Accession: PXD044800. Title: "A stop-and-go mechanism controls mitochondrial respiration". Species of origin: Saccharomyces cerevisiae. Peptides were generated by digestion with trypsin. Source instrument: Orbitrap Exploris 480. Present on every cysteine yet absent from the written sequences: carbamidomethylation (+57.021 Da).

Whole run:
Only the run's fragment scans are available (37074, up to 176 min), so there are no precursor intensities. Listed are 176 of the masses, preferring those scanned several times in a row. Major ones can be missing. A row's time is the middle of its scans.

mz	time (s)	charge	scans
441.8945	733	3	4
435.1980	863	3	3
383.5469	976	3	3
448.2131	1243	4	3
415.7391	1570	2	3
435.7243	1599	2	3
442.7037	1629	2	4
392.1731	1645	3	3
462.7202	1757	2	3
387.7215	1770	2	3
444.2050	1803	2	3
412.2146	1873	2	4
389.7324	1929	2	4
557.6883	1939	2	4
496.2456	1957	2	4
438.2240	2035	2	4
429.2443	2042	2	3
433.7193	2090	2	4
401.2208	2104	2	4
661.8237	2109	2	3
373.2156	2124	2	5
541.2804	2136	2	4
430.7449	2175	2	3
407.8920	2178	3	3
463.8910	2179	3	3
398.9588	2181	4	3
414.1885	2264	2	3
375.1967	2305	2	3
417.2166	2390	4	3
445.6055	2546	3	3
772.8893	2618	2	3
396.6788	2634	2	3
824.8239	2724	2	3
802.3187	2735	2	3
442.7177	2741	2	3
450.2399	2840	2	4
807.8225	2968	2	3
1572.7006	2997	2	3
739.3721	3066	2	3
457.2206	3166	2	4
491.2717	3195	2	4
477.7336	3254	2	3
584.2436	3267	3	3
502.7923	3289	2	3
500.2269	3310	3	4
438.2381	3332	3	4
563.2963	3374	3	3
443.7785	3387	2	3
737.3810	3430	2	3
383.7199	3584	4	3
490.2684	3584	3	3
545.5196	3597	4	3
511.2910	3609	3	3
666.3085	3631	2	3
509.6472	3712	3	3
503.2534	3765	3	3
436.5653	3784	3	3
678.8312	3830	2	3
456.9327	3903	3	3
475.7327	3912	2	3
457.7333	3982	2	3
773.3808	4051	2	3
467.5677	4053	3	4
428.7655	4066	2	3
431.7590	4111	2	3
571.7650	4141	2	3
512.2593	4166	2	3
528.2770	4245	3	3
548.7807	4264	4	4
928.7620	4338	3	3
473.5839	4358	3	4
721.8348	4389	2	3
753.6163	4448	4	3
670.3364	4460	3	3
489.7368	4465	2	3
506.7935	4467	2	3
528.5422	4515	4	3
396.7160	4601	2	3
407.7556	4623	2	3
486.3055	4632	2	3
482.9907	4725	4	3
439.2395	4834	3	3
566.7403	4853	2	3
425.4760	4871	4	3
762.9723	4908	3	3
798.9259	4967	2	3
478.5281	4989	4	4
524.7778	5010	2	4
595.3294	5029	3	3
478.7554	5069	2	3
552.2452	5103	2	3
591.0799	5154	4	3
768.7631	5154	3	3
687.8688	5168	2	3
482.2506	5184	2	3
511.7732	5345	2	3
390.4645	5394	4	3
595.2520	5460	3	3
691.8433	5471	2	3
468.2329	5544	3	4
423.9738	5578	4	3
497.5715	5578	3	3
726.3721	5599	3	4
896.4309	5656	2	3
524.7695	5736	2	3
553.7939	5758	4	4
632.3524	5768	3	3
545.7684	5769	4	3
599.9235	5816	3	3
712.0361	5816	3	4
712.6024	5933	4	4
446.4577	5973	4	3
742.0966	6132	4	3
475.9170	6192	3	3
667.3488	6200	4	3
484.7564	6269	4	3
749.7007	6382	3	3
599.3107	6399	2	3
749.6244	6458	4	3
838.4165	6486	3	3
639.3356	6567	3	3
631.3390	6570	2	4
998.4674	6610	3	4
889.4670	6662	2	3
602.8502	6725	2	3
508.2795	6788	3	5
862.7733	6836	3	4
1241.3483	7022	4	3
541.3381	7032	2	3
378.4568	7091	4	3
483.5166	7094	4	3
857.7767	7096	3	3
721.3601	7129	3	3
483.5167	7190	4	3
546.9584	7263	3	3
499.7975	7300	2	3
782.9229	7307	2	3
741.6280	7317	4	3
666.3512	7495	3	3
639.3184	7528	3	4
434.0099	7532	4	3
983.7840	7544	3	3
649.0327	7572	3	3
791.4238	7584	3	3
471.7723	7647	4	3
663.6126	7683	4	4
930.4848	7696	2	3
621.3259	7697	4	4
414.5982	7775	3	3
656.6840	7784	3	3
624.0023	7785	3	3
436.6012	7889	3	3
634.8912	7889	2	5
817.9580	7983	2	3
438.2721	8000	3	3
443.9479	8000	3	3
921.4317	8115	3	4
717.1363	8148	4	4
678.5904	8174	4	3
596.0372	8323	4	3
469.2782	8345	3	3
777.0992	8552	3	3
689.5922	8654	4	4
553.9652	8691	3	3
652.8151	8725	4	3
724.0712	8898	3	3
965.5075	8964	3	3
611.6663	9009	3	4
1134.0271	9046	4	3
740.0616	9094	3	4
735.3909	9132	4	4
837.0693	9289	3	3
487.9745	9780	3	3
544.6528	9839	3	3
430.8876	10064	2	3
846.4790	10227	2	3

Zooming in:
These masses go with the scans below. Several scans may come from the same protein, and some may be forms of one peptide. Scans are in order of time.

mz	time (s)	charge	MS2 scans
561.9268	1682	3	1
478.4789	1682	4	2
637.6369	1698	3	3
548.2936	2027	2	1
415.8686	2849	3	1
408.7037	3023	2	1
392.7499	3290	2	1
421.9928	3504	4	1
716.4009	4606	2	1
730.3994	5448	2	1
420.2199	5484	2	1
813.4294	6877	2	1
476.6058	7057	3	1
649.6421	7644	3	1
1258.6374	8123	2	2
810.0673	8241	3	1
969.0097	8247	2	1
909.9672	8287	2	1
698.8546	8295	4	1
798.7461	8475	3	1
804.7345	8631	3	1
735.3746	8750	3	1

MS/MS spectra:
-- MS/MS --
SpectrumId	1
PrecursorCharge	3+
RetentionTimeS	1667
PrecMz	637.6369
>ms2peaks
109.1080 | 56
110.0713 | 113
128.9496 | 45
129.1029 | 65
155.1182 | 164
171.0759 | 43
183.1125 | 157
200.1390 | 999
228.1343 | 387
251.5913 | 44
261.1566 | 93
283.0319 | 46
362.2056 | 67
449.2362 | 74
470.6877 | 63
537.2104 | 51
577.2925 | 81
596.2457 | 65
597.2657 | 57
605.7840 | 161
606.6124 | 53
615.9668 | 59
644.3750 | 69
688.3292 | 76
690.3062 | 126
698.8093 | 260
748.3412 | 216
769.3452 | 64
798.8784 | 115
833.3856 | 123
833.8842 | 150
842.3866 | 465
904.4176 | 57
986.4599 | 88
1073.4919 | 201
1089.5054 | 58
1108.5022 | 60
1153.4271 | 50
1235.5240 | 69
What each peak is: 110.0713 (H immonium), 129.1029 (y(1)-H2O+), 200.1390 (a(2)+), 228.1343 (b(2)+), 261.1566 (y(2)+), 362.2056 (y(3)+), 449.2362 (y(4)+), 577.2925 (y(5)+), 597.2657 (y(11)-NH3++), 605.7840 (y(11)++), 688.3292 (y(6)-NH3+), 690.3062 (y(13)-NH3++), 698.8093 (y(13)++), 748.3412 (y(14)++), 798.8784 (y(15)++), 833.3856 (y(16)-H2O++), 833.8842 (y(16)-NH3++), 842.3866 (y(16)++), 986.4599 (y(9)+), 1073.4919 (y(10)+)
Call: NLSTVGEHSSGHQQSTNK
Reliability: 99%

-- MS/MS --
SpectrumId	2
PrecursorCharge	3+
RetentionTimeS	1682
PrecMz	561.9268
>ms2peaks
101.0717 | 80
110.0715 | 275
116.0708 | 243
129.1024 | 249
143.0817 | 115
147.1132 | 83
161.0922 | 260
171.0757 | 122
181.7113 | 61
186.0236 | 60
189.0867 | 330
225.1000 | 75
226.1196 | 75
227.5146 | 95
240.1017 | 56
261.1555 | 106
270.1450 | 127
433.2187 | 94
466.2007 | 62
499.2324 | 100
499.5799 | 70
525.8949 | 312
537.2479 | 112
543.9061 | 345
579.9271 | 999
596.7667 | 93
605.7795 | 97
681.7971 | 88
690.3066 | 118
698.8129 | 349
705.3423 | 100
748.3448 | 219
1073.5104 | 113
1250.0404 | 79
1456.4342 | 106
Compared with scan 1, the neutral mass is about 227.13 Da lighter. Recurring here: that scan's y(2)+, y(10)+, y(11)++, y(13)++ and y(14)++.
What each peak is: 101.0717 (Q immonium), 110.0715 (H immonium), 129.1024 (y(1)-H2O+), 147.1132 (y(1)+), 161.0922 (a(2)+), 171.0757 (b(2)-H2O+), 189.0867 (b(2)+), 225.1000 (internal HS), 261.1555 (y(2)+), 270.1450 (b(3)-H2O+), 499.2324 (y(14)+++), 537.2479 (y(10)++), 596.7667 (y(11)-H2O++), 605.7795 (y(11)++), 690.3066 (y(13)-NH3++), 698.8129 (y(13)++), 705.3423 (y(6)+), 748.3448 (y(14)++), 1073.5104 (y(10)+)
Call: STVGEHSSGHQQSTNK
Reliability: 90%

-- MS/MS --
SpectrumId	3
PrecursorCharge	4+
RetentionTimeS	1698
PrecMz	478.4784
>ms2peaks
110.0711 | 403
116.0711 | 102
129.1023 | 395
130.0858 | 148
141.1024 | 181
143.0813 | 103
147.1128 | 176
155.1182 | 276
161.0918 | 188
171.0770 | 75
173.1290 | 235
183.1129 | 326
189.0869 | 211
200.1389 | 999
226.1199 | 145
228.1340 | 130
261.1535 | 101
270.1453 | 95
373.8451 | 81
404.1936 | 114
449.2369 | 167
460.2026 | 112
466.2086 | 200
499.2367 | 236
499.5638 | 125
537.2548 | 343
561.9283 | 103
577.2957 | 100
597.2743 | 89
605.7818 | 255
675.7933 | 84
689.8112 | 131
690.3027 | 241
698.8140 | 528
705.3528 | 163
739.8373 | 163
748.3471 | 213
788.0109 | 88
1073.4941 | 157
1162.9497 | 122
Same neutral mass as scan 1, at another charge. The peaks in common include scan 1's b(2)+, y(2)+, y(4)+, y(5)+, y(10)+, y(11)++, y(13)++ and y(14)++.
What each peak is: 110.0711 (H immonium), 129.1023 (y(1)-H2O+), 130.0858 (y(1)-NH3+), 147.1128 (y(1)+), 161.0918 (internal ST-CO), 171.0770 (internal ST-H2O), 189.0869 (internal ST), 200.1389 (a(2)+), 228.1340 (b(2)+), 261.1535 (y(2)+), 404.1936 (y(11)+++), 449.2369 (y(4)+), 466.2086 (y(13)+++), 499.2367 (y(14)+++), 537.2548 (y(10)++), 561.9283 (y(16)+++), 577.2957 (y(5)+), 597.2743 (y(11)-NH3++), 605.7818 (y(11)++), 689.8112 (y(13)-H2O++), 690.3027 (y(13)-NH3++), 698.8140 (y(13)++), 705.3528 (y(6)+), 739.8373 (y(14)-NH3++), 748.3471 (y(14)++), 1073.4941 (y(10)+)
Call: NLSTVGEHSSGHQQSTNK
Reliability: 99%

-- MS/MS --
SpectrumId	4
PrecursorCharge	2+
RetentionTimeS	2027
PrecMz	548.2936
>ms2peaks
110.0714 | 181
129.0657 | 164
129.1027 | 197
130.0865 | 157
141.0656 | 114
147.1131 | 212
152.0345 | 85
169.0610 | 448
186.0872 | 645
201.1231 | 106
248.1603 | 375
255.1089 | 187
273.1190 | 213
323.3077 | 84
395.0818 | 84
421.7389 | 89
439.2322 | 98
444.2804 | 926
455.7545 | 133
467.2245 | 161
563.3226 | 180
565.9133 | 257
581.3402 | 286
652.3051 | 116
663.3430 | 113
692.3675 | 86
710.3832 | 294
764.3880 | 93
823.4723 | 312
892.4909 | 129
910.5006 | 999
What each peak is: 110.0714 (H immonium), 129.1027 (y(1)-H2O+), 130.0865 (y(1)-NH3+), 147.1131 (y(1)+), 169.0610 (b(2)-NH3+), 186.0872 (b(2)+), 201.1231 (internal SL), 248.1603 (y(2)+), 255.1089 (b(3)-H2O+), 273.1190 (b(3)+), 444.2804 (y(4)+), 455.7545 (y(8)++), 467.2245 (internal SLEH), 581.3402 (y(5)+), 652.3051 (b(6)+), 692.3675 (y(6)-H2O+), 710.3832 (y(6)+), 823.4723 (y(7)+), 892.4909 (y(8)-H2O+), 910.5006 (y(8)+)
Call: GQSLEHPVTK
Reliability: 99%

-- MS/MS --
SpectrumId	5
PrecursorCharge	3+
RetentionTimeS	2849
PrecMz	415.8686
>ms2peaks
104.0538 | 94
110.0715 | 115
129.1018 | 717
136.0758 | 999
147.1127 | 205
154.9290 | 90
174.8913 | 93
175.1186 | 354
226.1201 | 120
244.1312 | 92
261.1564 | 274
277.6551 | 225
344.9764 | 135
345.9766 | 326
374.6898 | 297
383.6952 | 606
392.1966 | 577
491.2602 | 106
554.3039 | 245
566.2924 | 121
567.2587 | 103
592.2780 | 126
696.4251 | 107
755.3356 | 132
What each peak is: 104.0538 (M immonium), 129.1018 (y(1)-H2O+), 136.0758 (Y immonium), 147.1127 (y(1)+), 244.1312 (y(2)-NH3+), 261.1564 (y(2)+), 392.1966 (y(3)+), 491.2602 (y(4)+), 592.2780 (b(5)+), 755.3356 (b(6)+)
Call: NYKGEYVMNK
Reliability: 99%

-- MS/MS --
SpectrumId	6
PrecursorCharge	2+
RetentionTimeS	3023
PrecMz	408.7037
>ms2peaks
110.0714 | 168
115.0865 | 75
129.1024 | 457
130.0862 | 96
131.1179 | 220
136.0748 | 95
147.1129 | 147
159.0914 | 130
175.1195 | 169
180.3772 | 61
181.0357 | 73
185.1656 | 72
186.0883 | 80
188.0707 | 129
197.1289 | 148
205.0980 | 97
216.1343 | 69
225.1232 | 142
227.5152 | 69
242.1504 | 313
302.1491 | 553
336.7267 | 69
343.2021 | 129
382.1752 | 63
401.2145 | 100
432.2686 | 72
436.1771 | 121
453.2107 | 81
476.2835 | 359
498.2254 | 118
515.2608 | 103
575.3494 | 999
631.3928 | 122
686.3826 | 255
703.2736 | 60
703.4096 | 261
What each peak is: nothing assigned
Call: unidentified

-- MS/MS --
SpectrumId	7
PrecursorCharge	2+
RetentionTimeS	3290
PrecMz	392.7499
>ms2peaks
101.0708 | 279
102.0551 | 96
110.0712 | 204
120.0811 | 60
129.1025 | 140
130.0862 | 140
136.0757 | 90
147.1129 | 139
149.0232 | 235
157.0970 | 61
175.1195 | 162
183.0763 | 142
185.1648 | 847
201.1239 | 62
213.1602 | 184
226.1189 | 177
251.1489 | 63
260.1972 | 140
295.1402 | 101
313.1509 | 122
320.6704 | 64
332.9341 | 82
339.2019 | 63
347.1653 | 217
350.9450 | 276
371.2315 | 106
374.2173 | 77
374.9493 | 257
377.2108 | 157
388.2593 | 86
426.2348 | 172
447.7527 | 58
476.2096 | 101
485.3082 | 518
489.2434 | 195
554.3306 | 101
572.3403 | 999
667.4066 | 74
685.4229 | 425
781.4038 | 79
What each peak is: 101.0708 (Q immonium), 129.1025 (y(1)-H2O+), 130.0862 (y(1)-NH3+), 147.1129 (y(1)+), 185.1648 (a(2)+), 201.1239 (internal LS), 213.1602 (b(2)+), 226.1189 (internal PQ), 260.1972 (y(2)+), 295.1402 (internal SPQ-H2O), 313.1509 (internal SPQ), 339.2019 (internal PQL), 371.2315 (y(3)-NH3+), 388.2593 (y(3)+), 426.2348 (internal LSPQ), 485.3082 (y(4)+), 554.3306 (y(5)-H2O+), 572.3403 (y(5)+), 685.4229 (y(6)+)
Call: VLSPQLK
Reliability: 99%

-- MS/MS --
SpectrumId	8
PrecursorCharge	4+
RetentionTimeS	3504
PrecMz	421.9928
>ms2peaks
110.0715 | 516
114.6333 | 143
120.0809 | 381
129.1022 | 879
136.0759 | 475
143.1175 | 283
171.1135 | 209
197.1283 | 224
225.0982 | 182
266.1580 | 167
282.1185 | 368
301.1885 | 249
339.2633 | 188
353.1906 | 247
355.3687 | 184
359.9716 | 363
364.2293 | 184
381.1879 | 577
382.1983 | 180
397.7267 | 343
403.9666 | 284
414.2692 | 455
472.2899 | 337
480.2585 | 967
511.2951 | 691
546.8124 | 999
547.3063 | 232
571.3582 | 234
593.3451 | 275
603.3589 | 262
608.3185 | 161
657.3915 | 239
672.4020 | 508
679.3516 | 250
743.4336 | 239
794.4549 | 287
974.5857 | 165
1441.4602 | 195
What each peak is: 110.0715 (H immonium), 129.1022 (y(1)-H2O+), 143.1175 (internal GI-CO), 171.1135 (internal GI), 225.0982 (b(2)+), 282.1185 (b(3)+), 301.1885 (y(3)+), 353.1906 (a(4)+), 381.1879 (b(4)+), 397.7267 (y(7)++), 414.2692 (y(4)+), 480.2585 (b(5)+), 511.2951 (y(10)++), 546.8124 (y(11)++), 593.3451 (b(6)+), 603.3589 (y(12)++), 657.3915 (y(6)+), 794.4549 (y(7)+)
Call: SHGVVIAGGIHKDIGPK
Reliability: 99%

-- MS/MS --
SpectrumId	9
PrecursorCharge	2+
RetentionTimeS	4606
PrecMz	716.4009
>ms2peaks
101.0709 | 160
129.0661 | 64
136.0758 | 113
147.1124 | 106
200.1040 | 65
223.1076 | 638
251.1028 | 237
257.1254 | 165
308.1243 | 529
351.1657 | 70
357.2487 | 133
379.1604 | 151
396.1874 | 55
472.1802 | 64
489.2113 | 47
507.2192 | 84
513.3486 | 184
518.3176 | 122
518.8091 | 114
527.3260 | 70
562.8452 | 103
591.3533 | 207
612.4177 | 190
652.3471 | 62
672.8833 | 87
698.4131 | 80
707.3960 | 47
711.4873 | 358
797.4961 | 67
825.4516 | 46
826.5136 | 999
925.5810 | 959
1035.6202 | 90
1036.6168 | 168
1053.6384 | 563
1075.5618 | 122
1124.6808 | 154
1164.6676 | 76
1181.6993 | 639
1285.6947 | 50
What each peak is: 101.0709 (Q immonium), 129.0661 (internal GA), 136.0758 (Y immonium), 147.1124 (y(1)+), 200.1040 (internal AQ), 223.1076 (a(2)+), 251.1028 (b(2)+), 257.1254 (internal GAQ), 308.1243 (b(3)+), 351.1657 (a(4)+), 357.2487 (y(3)+), 379.1604 (b(4)+), 489.2113 (b(5)-H2O+), 507.2192 (b(5)+), 513.3486 (y(4)+), 518.3176 (y(9)-H2O++), 518.8091 (y(9)-NH3++), 527.3260 (y(9)++), 562.8452 (y(10)++), 591.3533 (y(11)++), 612.4177 (y(5)+), 672.8833 (y(12)++), 707.3960 (prec-H2O++), 711.4873 (y(6)+), 826.5136 (y(7)+), 925.5810 (y(8)+), 1035.6202 (y(9)-H2O+), 1036.6168 (y(9)-NH3+), 1053.6384 (y(9)+), 1075.5618 (b(10)+), 1124.6808 (y(10)+), 1164.6676 (y(11)-NH3+), 1181.6993 (y(11)+), 1285.6947 (b(12)+)
Call: SYGAQVDVVRPLK
Reliability: 99%

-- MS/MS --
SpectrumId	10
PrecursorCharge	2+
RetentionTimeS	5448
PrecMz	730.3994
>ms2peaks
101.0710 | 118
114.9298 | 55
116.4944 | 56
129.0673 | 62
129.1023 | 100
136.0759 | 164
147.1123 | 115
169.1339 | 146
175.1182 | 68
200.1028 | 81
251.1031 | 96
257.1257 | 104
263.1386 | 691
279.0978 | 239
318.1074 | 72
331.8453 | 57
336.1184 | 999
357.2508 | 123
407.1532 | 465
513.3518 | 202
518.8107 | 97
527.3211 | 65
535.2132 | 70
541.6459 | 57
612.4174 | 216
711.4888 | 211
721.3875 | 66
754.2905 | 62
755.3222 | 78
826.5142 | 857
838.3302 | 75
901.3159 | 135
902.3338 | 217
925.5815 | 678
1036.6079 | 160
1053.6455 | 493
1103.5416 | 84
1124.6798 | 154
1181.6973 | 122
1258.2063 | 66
Relative to scan 9, this peptide measures about 28.00 Da heavier. The peaks in common include that scan's y(5)+, y(6)+, y(7)+, y(8)+, y(9)+, y(9)++, y(10)+ and y(11)+. Moved by the same mass: scan 9's b(2)+ to 279.0978, b(3)+ to 336.1184, b(4)+ to 407.1532, b(5)+ to 535.2132, b(10)+ to 1103.5416.
What each peak is: 101.0710 (Q immonium), 129.0673 (internal GA), 129.1023 (y(1)-H2O+), 136.0759 (Y immonium), 147.1123 (y(1)+), 200.1028 (internal AQ), 251.1031 (a(2)+), 257.1257 (internal GAQ), 279.0978 (b(2)+), 318.1074 (b(3)-H2O+), 336.1184 (b(3)+), 357.2508 (y(3)+), 407.1532 (b(4)+), 513.3518 (y(4)+), 518.8107 (y(9)-NH3++), 527.3211 (y(9)++), 535.2132 (b(5)+), 612.4174 (y(5)+), 711.4888 (y(6)+), 721.3875 (prec-H2O++), 826.5142 (y(7)+), 925.5815 (y(8)+), 1036.6079 (y(9)-NH3+), 1053.6455 (y(9)+), 1103.5416 (b(10)+), 1124.6798 (y(10)+), 1181.6973 (y(11)+)
Call: [+27.9949]-SYGAQVDVVRPLK
Reliability: 90%

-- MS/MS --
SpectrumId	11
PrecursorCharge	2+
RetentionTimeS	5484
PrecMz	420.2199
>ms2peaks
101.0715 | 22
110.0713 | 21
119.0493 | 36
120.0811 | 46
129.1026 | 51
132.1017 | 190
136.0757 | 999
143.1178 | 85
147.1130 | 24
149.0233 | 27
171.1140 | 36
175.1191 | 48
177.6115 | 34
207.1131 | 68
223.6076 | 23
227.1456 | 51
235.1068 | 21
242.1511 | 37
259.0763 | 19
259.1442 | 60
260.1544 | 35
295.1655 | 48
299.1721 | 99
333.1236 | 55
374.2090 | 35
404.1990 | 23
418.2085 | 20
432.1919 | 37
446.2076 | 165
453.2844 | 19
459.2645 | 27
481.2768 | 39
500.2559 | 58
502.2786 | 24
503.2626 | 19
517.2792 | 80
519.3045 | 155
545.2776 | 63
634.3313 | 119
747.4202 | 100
What each peak is: 101.0715 (Q immonium), 132.1017 (y(1)+), 136.0757 (Y immonium), 143.1178 (a(2)+), 171.1140 (b(2)+), 295.1655 (y(2)+), 299.1721 (b(3)+), 333.1236 (internal GQM[+15.9949]), 432.1919 (internal GQM[+15.9949]V), 446.2076 (b(4)+), 481.2768 (b(5)-CH4SO+), 517.2792 (a(5)+), 545.2776 (b(5)+)
Call: LGQM[+15.9949]VYI
Reliability: 98%

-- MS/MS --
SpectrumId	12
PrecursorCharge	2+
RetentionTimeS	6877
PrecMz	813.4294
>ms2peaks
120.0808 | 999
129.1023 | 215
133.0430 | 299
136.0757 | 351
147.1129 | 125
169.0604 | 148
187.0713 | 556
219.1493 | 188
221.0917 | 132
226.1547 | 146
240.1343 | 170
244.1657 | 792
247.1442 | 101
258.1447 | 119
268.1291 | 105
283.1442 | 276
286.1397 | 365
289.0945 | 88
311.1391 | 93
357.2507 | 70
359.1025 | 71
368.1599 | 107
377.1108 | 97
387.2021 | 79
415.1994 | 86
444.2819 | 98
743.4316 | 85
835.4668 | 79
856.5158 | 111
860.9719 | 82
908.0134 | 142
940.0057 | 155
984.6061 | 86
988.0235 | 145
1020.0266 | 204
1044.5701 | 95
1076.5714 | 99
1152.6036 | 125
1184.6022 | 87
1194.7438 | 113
What each peak is: 120.0808 (F immonium), 129.1023 (y(1)-H2O+), 147.1129 (y(1)+), 219.1493 (a(2)+), 247.1442 (b(2)+), 835.4668 (y(7)+)
Call: FVESNTIFNLNTVK
Reliability: 50%

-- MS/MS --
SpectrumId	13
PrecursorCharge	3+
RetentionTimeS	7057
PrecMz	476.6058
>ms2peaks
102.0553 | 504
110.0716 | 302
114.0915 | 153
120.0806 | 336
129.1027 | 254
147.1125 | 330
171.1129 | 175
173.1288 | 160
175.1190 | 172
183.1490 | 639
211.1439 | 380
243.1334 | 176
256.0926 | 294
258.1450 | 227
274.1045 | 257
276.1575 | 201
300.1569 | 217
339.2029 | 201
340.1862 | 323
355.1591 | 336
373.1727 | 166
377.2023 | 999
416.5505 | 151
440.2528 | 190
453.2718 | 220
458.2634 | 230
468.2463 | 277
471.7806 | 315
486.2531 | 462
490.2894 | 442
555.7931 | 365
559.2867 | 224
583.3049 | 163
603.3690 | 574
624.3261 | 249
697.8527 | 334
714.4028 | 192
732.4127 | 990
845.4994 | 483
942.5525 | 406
What each peak is: 102.0553 (E immonium), 129.1027 (y(1)-H2O+), 147.1125 (y(1)+), 171.1129 (b(2)+), 183.1490 (internal PL-CO), 211.1439 (internal PL), 243.1334 (internal LE), 256.0926 (internal GES-H2O), 258.1450 (y(2)-H2O+), 274.1045 (internal GES), 276.1575 (y(2)+), 300.1569 (b(3)+), 340.1862 (internal PLE), 373.1727 (internal GESV), 377.2023 (y(3)+), 453.2718 (internal PLEL), 458.2634 (a(5)+), 468.2463 (b(5)-H2O+), 471.7806 (y(8)++), 486.2531 (b(5)+), 490.2894 (y(4)+), 583.3049 (b(6)+), 603.3690 (y(5)+), 714.4028 (y(6)-H2O+), 732.4127 (y(6)+), 845.4994 (y(7)+), 942.5525 (y(8)+)
Call: IGESVPLELITEK
Reliability: 99%

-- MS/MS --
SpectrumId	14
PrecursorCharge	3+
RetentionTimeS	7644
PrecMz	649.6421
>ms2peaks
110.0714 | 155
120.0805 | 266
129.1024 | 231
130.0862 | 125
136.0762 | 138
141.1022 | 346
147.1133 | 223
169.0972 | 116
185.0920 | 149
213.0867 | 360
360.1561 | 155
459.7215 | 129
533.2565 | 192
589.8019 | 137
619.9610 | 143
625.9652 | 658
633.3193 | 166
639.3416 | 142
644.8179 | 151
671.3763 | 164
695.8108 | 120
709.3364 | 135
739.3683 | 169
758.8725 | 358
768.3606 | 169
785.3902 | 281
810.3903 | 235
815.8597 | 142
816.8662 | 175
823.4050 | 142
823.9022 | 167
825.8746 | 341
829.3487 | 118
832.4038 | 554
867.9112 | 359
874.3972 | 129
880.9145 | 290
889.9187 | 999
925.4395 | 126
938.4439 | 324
What each peak is: 120.0805 (F immonium), 129.1024 (y(1)-H2O+), 130.0862 (y(1)-NH3+), 141.1022 (a(2)+), 147.1133 (y(1)+), 169.0972 (b(2)+), 185.0920 (internal PD-CO), 213.0867 (internal PD), 360.1561 (internal PDF), 625.9652 (y(16)+++), 671.3763 (y(6)-NH3+), 709.3364 (y(12)++), 758.8725 (y(13)++), 823.4050 (y(14)-H2O++), 823.9022 (y(14)-H2O++ isotope), 832.4038 (y(14)++), 880.9145 (y(15)-H2O++), 889.9187 (y(15)++), 938.4439 (y(16)++)
Call: APDFVESNTIFNLNTVK + a calcium ion in place of two protons (+37.947 Da) (site open)
Reliability: 40%

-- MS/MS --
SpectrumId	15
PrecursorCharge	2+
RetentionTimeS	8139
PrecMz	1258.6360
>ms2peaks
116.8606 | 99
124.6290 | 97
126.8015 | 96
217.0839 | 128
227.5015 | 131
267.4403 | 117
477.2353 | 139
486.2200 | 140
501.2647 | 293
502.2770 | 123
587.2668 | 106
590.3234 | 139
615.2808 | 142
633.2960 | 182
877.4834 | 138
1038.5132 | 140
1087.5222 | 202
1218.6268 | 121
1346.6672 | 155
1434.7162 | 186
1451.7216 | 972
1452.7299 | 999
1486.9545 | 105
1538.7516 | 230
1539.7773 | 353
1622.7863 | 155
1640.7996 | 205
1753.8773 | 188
What each peak is: 217.0839 (y(2)-NH3+), 477.2353 (internal SIEF), 486.2200 (b(5)-H2O+), 501.2647 (y(5)+), 502.2770 (internal PPAVH), 1087.5222 (y(10)+), 1451.7216 (y(14)+), 1452.7299 (y(14)+ isotope), 1538.7516 (y(15)+), 1622.7863 (y(16)-NH3+)
Call: SSSIEFLLTSPPAVHSFNTPAVQS
Reliability: 60%

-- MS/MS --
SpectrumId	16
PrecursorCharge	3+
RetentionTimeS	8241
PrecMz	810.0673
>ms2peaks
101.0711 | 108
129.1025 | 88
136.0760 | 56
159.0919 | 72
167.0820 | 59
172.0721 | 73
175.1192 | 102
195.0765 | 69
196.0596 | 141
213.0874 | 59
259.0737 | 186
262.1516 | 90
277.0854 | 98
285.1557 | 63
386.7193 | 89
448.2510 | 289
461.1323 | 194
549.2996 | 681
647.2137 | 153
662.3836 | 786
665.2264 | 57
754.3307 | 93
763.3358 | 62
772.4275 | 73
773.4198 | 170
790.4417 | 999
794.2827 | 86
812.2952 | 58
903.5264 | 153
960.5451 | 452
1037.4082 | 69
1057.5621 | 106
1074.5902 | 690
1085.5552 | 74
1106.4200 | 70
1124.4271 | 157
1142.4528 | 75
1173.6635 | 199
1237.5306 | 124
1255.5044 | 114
What each peak is: 101.0711 (Q immonium), 159.0919 (W immonium), 172.0721 (internal NG), 175.1192 (y(1)+), 213.0874 (b(2)-CH4SO+), 259.0737 (b(2)-H2O+), 262.1516 (y(2)+), 277.0854 (b(2)+), 285.1557 (internal NGL), 386.7193 (y(7)-H2O++), 448.2510 (y(4)+), 461.1323 (b(4)-H2O+), 549.2996 (y(5)+), 647.2137 (b(5)-H2O+), 662.3836 (y(6)+), 665.2264 (b(5)+), 754.3307 (b(13)-H2O++), 763.3358 (b(13)++), 772.4275 (y(7)-H2O+), 773.4198 (y(7)-NH3+), 790.4417 (y(7)+), 794.2827 (b(6)-H2O+), 812.2952 (b(6)+), 903.5264 (y(8)+), 960.5451 (y(9)+), 1037.4082 (b(8)-H2O+), 1057.5621 (y(10)-NH3+), 1074.5902 (y(10)+), 1124.4271 (b(9)-H2O+), 1142.4528 (b(9)+), 1173.6635 (y(11)+), 1237.5306 (b(10)-H2O+)
Call: EM[+15.9949]SDWFKDSLVNGLQLTSVSR
Reliability: 99%

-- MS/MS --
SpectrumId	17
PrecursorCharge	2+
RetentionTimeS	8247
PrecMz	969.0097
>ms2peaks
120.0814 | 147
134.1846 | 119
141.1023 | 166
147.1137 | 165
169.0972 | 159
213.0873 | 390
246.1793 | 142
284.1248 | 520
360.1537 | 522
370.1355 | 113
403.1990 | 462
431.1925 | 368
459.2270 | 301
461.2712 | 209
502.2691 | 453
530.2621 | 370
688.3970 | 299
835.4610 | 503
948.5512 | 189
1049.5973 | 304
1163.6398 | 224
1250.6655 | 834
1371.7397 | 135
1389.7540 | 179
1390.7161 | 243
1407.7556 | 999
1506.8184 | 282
What each peak is: nothing assigned
Call: no confident match

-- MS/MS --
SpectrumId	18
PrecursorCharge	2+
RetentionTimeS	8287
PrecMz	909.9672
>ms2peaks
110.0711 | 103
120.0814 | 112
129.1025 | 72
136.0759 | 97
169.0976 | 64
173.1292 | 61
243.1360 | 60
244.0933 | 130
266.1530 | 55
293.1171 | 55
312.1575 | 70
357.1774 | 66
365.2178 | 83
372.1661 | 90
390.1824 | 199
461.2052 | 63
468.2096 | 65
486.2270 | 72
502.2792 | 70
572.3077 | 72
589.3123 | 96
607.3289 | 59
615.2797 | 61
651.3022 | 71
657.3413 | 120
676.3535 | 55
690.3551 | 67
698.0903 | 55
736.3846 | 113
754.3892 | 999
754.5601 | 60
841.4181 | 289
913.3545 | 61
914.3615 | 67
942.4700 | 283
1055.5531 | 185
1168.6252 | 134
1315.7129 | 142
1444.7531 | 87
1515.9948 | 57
What each peak is: 110.0711 (H immonium), 120.0814 (F immonium), 169.0976 (internal PA), 243.1360 (internal IE), 244.0933 (b(3)-H2O+), 266.1530 (internal PPA), 357.1774 (b(4)-H2O+), 365.2178 (internal PPAV), 372.1661 (y(3)-H2O+), 390.1824 (y(3)+), 486.2270 (b(5)-H2O+), 502.2792 (internal PPAVH), 589.3123 (internal PPAVHS), 651.3022 (b(6)+), 657.3413 (y(6)+), 736.3846 (y(7)-H2O+), 754.3892 (y(7)+), 841.4181 (y(8)+), 942.4700 (y(9)+), 1055.5531 (y(10)+), 1168.6252 (y(11)+), 1315.7129 (y(12)+), 1444.7531 (y(13)+)
Call: SSSIEFLLTSPPAVHSF
Reliability: 99%

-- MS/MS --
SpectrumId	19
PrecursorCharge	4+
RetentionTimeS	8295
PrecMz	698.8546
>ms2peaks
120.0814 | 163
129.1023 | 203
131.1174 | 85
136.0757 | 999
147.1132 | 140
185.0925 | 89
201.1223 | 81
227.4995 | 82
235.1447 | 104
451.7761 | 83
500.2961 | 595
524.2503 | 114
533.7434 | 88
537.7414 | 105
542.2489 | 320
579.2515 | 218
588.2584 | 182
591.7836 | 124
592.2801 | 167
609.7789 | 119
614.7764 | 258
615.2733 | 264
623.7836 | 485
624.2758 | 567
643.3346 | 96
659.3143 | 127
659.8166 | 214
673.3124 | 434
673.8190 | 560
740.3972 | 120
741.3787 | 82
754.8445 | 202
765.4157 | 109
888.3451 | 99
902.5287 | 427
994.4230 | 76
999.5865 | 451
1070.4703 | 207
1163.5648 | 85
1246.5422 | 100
What each peak is: 120.0814 (F immonium), 129.1023 (y(1)-H2O+), 136.0757 (Y immonium), 147.1132 (y(1)+), 185.0925 (internal PS), 451.7761 (y(8)++), 500.2961 (y(9)++), 537.7414 (b(10)++), 579.2515 (b(11)-H2O++), 588.2584 (b(11)++), 614.7764 (b(12)-H2O++), 615.2733 (b(12)-NH3++), 623.7836 (b(12)++), 673.3124 (b(13)++), 673.8190 (b(13)++ isotope), 754.8445 (b(14)++), 765.4157 (y(14)-NH3++), 902.5287 (y(8)+), 999.5865 (y(9)+), 1246.5422 (b(12)+)
Call: YPSNM[+15.9949]SAHGLTAVYVADPPDVIAFLK
Reliability: 90%

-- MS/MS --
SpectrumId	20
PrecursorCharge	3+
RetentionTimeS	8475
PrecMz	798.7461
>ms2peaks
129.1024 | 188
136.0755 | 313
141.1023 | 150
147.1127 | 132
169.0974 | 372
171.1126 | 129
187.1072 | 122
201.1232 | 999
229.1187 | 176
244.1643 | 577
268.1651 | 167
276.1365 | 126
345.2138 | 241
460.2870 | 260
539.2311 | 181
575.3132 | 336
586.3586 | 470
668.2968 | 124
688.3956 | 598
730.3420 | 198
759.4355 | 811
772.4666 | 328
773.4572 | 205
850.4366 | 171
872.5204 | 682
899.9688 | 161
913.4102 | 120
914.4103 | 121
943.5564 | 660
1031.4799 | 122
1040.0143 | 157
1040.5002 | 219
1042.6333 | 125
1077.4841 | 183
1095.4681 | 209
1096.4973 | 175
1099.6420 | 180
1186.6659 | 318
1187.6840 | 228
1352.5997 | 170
What each peak is: 136.0755 (Y immonium), 171.1126 (internal VA), 201.1232 (internal SI), 229.1187 (internal EV), 276.1365 (b(2)+), 460.2870 (y(4)+), 539.2311 (b(9)-H2O++), 575.3132 (y(5)+), 668.2968 (b(12)-NH3++), 688.3956 (y(6)+), 730.3420 (b(6)+), 759.4355 (y(7)+), 872.5204 (y(8)+), 943.5564 (y(9)+), 1042.6333 (y(10)+), 1095.4681 (b(9)+), 1099.6420 (y(11)+), 1186.6659 (y(12)+), 1352.5997 (b(12)+)
Call: M[+15.9949]KPEEVYDSISGVALALDLTAR
Reliability: 99%

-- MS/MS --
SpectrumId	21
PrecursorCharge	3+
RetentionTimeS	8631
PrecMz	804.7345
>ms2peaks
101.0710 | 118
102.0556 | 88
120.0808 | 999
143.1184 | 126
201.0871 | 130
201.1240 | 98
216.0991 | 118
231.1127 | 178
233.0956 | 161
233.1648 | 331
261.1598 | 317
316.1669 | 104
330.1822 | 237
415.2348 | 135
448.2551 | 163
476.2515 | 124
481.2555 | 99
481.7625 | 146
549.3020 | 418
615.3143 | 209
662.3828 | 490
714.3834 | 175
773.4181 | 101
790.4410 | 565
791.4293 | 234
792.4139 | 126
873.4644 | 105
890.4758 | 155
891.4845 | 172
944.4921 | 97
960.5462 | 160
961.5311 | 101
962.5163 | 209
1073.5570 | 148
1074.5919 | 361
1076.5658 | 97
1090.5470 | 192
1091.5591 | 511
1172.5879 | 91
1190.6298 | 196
Against scan 16, this peptide measures about 16.00 Da lighter. The peaks in common include that scan's y(4)+, y(5)+, y(6)+, y(7)+, y(9)+ and y(10)+.
What each peak is: 101.0710 (Q immonium), 102.0556 (a(1)+), 120.0808 (F immonium), 201.1240 (internal SL), 233.0956 (a(2)+), 448.2551 (y(4)+), 549.3020 (y(5)+), 662.3828 (y(6)+), 773.4181 (y(7)-NH3+), 790.4410 (y(7)+), 960.5462 (y(9)+), 1074.5919 (y(10)+), 1076.5658 (y(19)++)
Call: EMSDWFKDSLVNGLQLTSVSR
Reliability: 90%

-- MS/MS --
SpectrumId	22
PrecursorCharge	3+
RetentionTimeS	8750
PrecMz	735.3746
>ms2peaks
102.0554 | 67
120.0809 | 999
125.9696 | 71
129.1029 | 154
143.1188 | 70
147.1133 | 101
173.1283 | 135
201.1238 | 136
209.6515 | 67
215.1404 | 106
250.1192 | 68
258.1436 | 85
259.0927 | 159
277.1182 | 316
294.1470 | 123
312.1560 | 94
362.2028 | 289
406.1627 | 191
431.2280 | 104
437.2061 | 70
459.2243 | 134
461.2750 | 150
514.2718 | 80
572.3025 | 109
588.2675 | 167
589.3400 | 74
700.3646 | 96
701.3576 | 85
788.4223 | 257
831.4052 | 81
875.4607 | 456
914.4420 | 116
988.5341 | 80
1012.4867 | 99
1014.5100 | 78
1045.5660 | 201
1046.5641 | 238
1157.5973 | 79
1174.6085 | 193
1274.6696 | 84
What each peak is: 102.0554 (E immonium), 120.0809 (F immonium), 129.1029 (y(1)-H2O+), 147.1133 (y(1)+), 173.1283 (internal SI-CO), 201.1238 (internal SI), 215.1404 (internal IT), 258.1436 (y(2)-NH3+), 259.0927 (internal EE), 277.1182 (internal FE), 294.1470 (b(3)-H2O+), 312.1560 (b(3)+), 362.2028 (y(3)+), 406.1627 (internal FEE), 431.2280 (a(4)+), 459.2243 (b(4)+), 461.2750 (y(4)+), 572.3025 (y(5)-NH3+), 588.2675 (b(5)+), 700.3646 (y(6)-NH3+), 788.4223 (y(7)+), 875.4607 (y(8)+), 1045.5660 (y(10)+), 1046.5641 (y(10)+ isotope), 1174.6085 (y(11)+)
Call: [-17.0265]-QSIFEEITVEGLSAQQVSQK
Reliability: 99%

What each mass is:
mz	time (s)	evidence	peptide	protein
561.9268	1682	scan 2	STVGEHSSGHQQSTNK	MRPS35
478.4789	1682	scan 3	NLSTVGEHSSGHQQSTNK	MRPS35
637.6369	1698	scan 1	NLSTVGEHSSGHQQSTNK	MRPS35
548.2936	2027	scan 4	GQSLEHPVTK	MRPS35
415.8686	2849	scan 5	NYKGEYVMNK	MRPS35
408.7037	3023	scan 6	unassigned	-
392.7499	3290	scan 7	VLSPQLK	MRPS35
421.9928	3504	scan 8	SHGVVIAGGIHKDIGPK	AGX1
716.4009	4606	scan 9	SYGAQVDVVRPLK	AGX1
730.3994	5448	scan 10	[+27.9949]-SYGAQVDVVRPLK	AGX1
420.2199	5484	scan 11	LGQM[+15.9949]VYI	MRPS35
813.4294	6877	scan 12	FVESNTIFNLNTVK (uncertain)	COX1, if the peptide is right
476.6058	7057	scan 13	IGESVPLELITEK	AGX1
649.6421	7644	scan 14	APDFVESNTIFNLNTVK with a calcium ion in place of two protons (+37.947 Da) (unlocalised) (only a guess)	COX1, if the peptide is right
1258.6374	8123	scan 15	SSSIEFLLTSPPAVHSFNTPAVQS (uncertain)	COX1, if the peptide is right
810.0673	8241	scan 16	EM[+15.9949]SDWFKDSLVNGLQLTSVSR	AGX1
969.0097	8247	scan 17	unassigned	-
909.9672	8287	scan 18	SSSIEFLLTSPPAVHSF	COX1
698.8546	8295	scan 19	YPSNM[+15.9949]SAHGLTAVYVADPPDVIAFLK	AGX1
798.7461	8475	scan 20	M[+15.9949]KPEEVYDSISGVALALDLTAR	FMP41
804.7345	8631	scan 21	EMSDWFKDSLVNGLQLTSVSR	AGX1
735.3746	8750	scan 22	[-17.0265]-QSIFEEITVEGLSAQQVSQK	MRPS35

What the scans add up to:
- Scans 1, 2, 3, 4, 5, 7, 11 and 22: 7 peptides of Small ribosomal subunit protein mS45 (MRPS35, P53292). These scans cover residues 66-75, 95-104, 148-174, 273-290 and 339-345 of its 345 residues.
- Scans 8, 9, 10, 13, 16, 19 and 21: 5 peptides of Alanine--glyoxylate aminotransferase 1 (AGX1, P43567). These scans cover residues 107-132 and 288-351 of its 385 residues.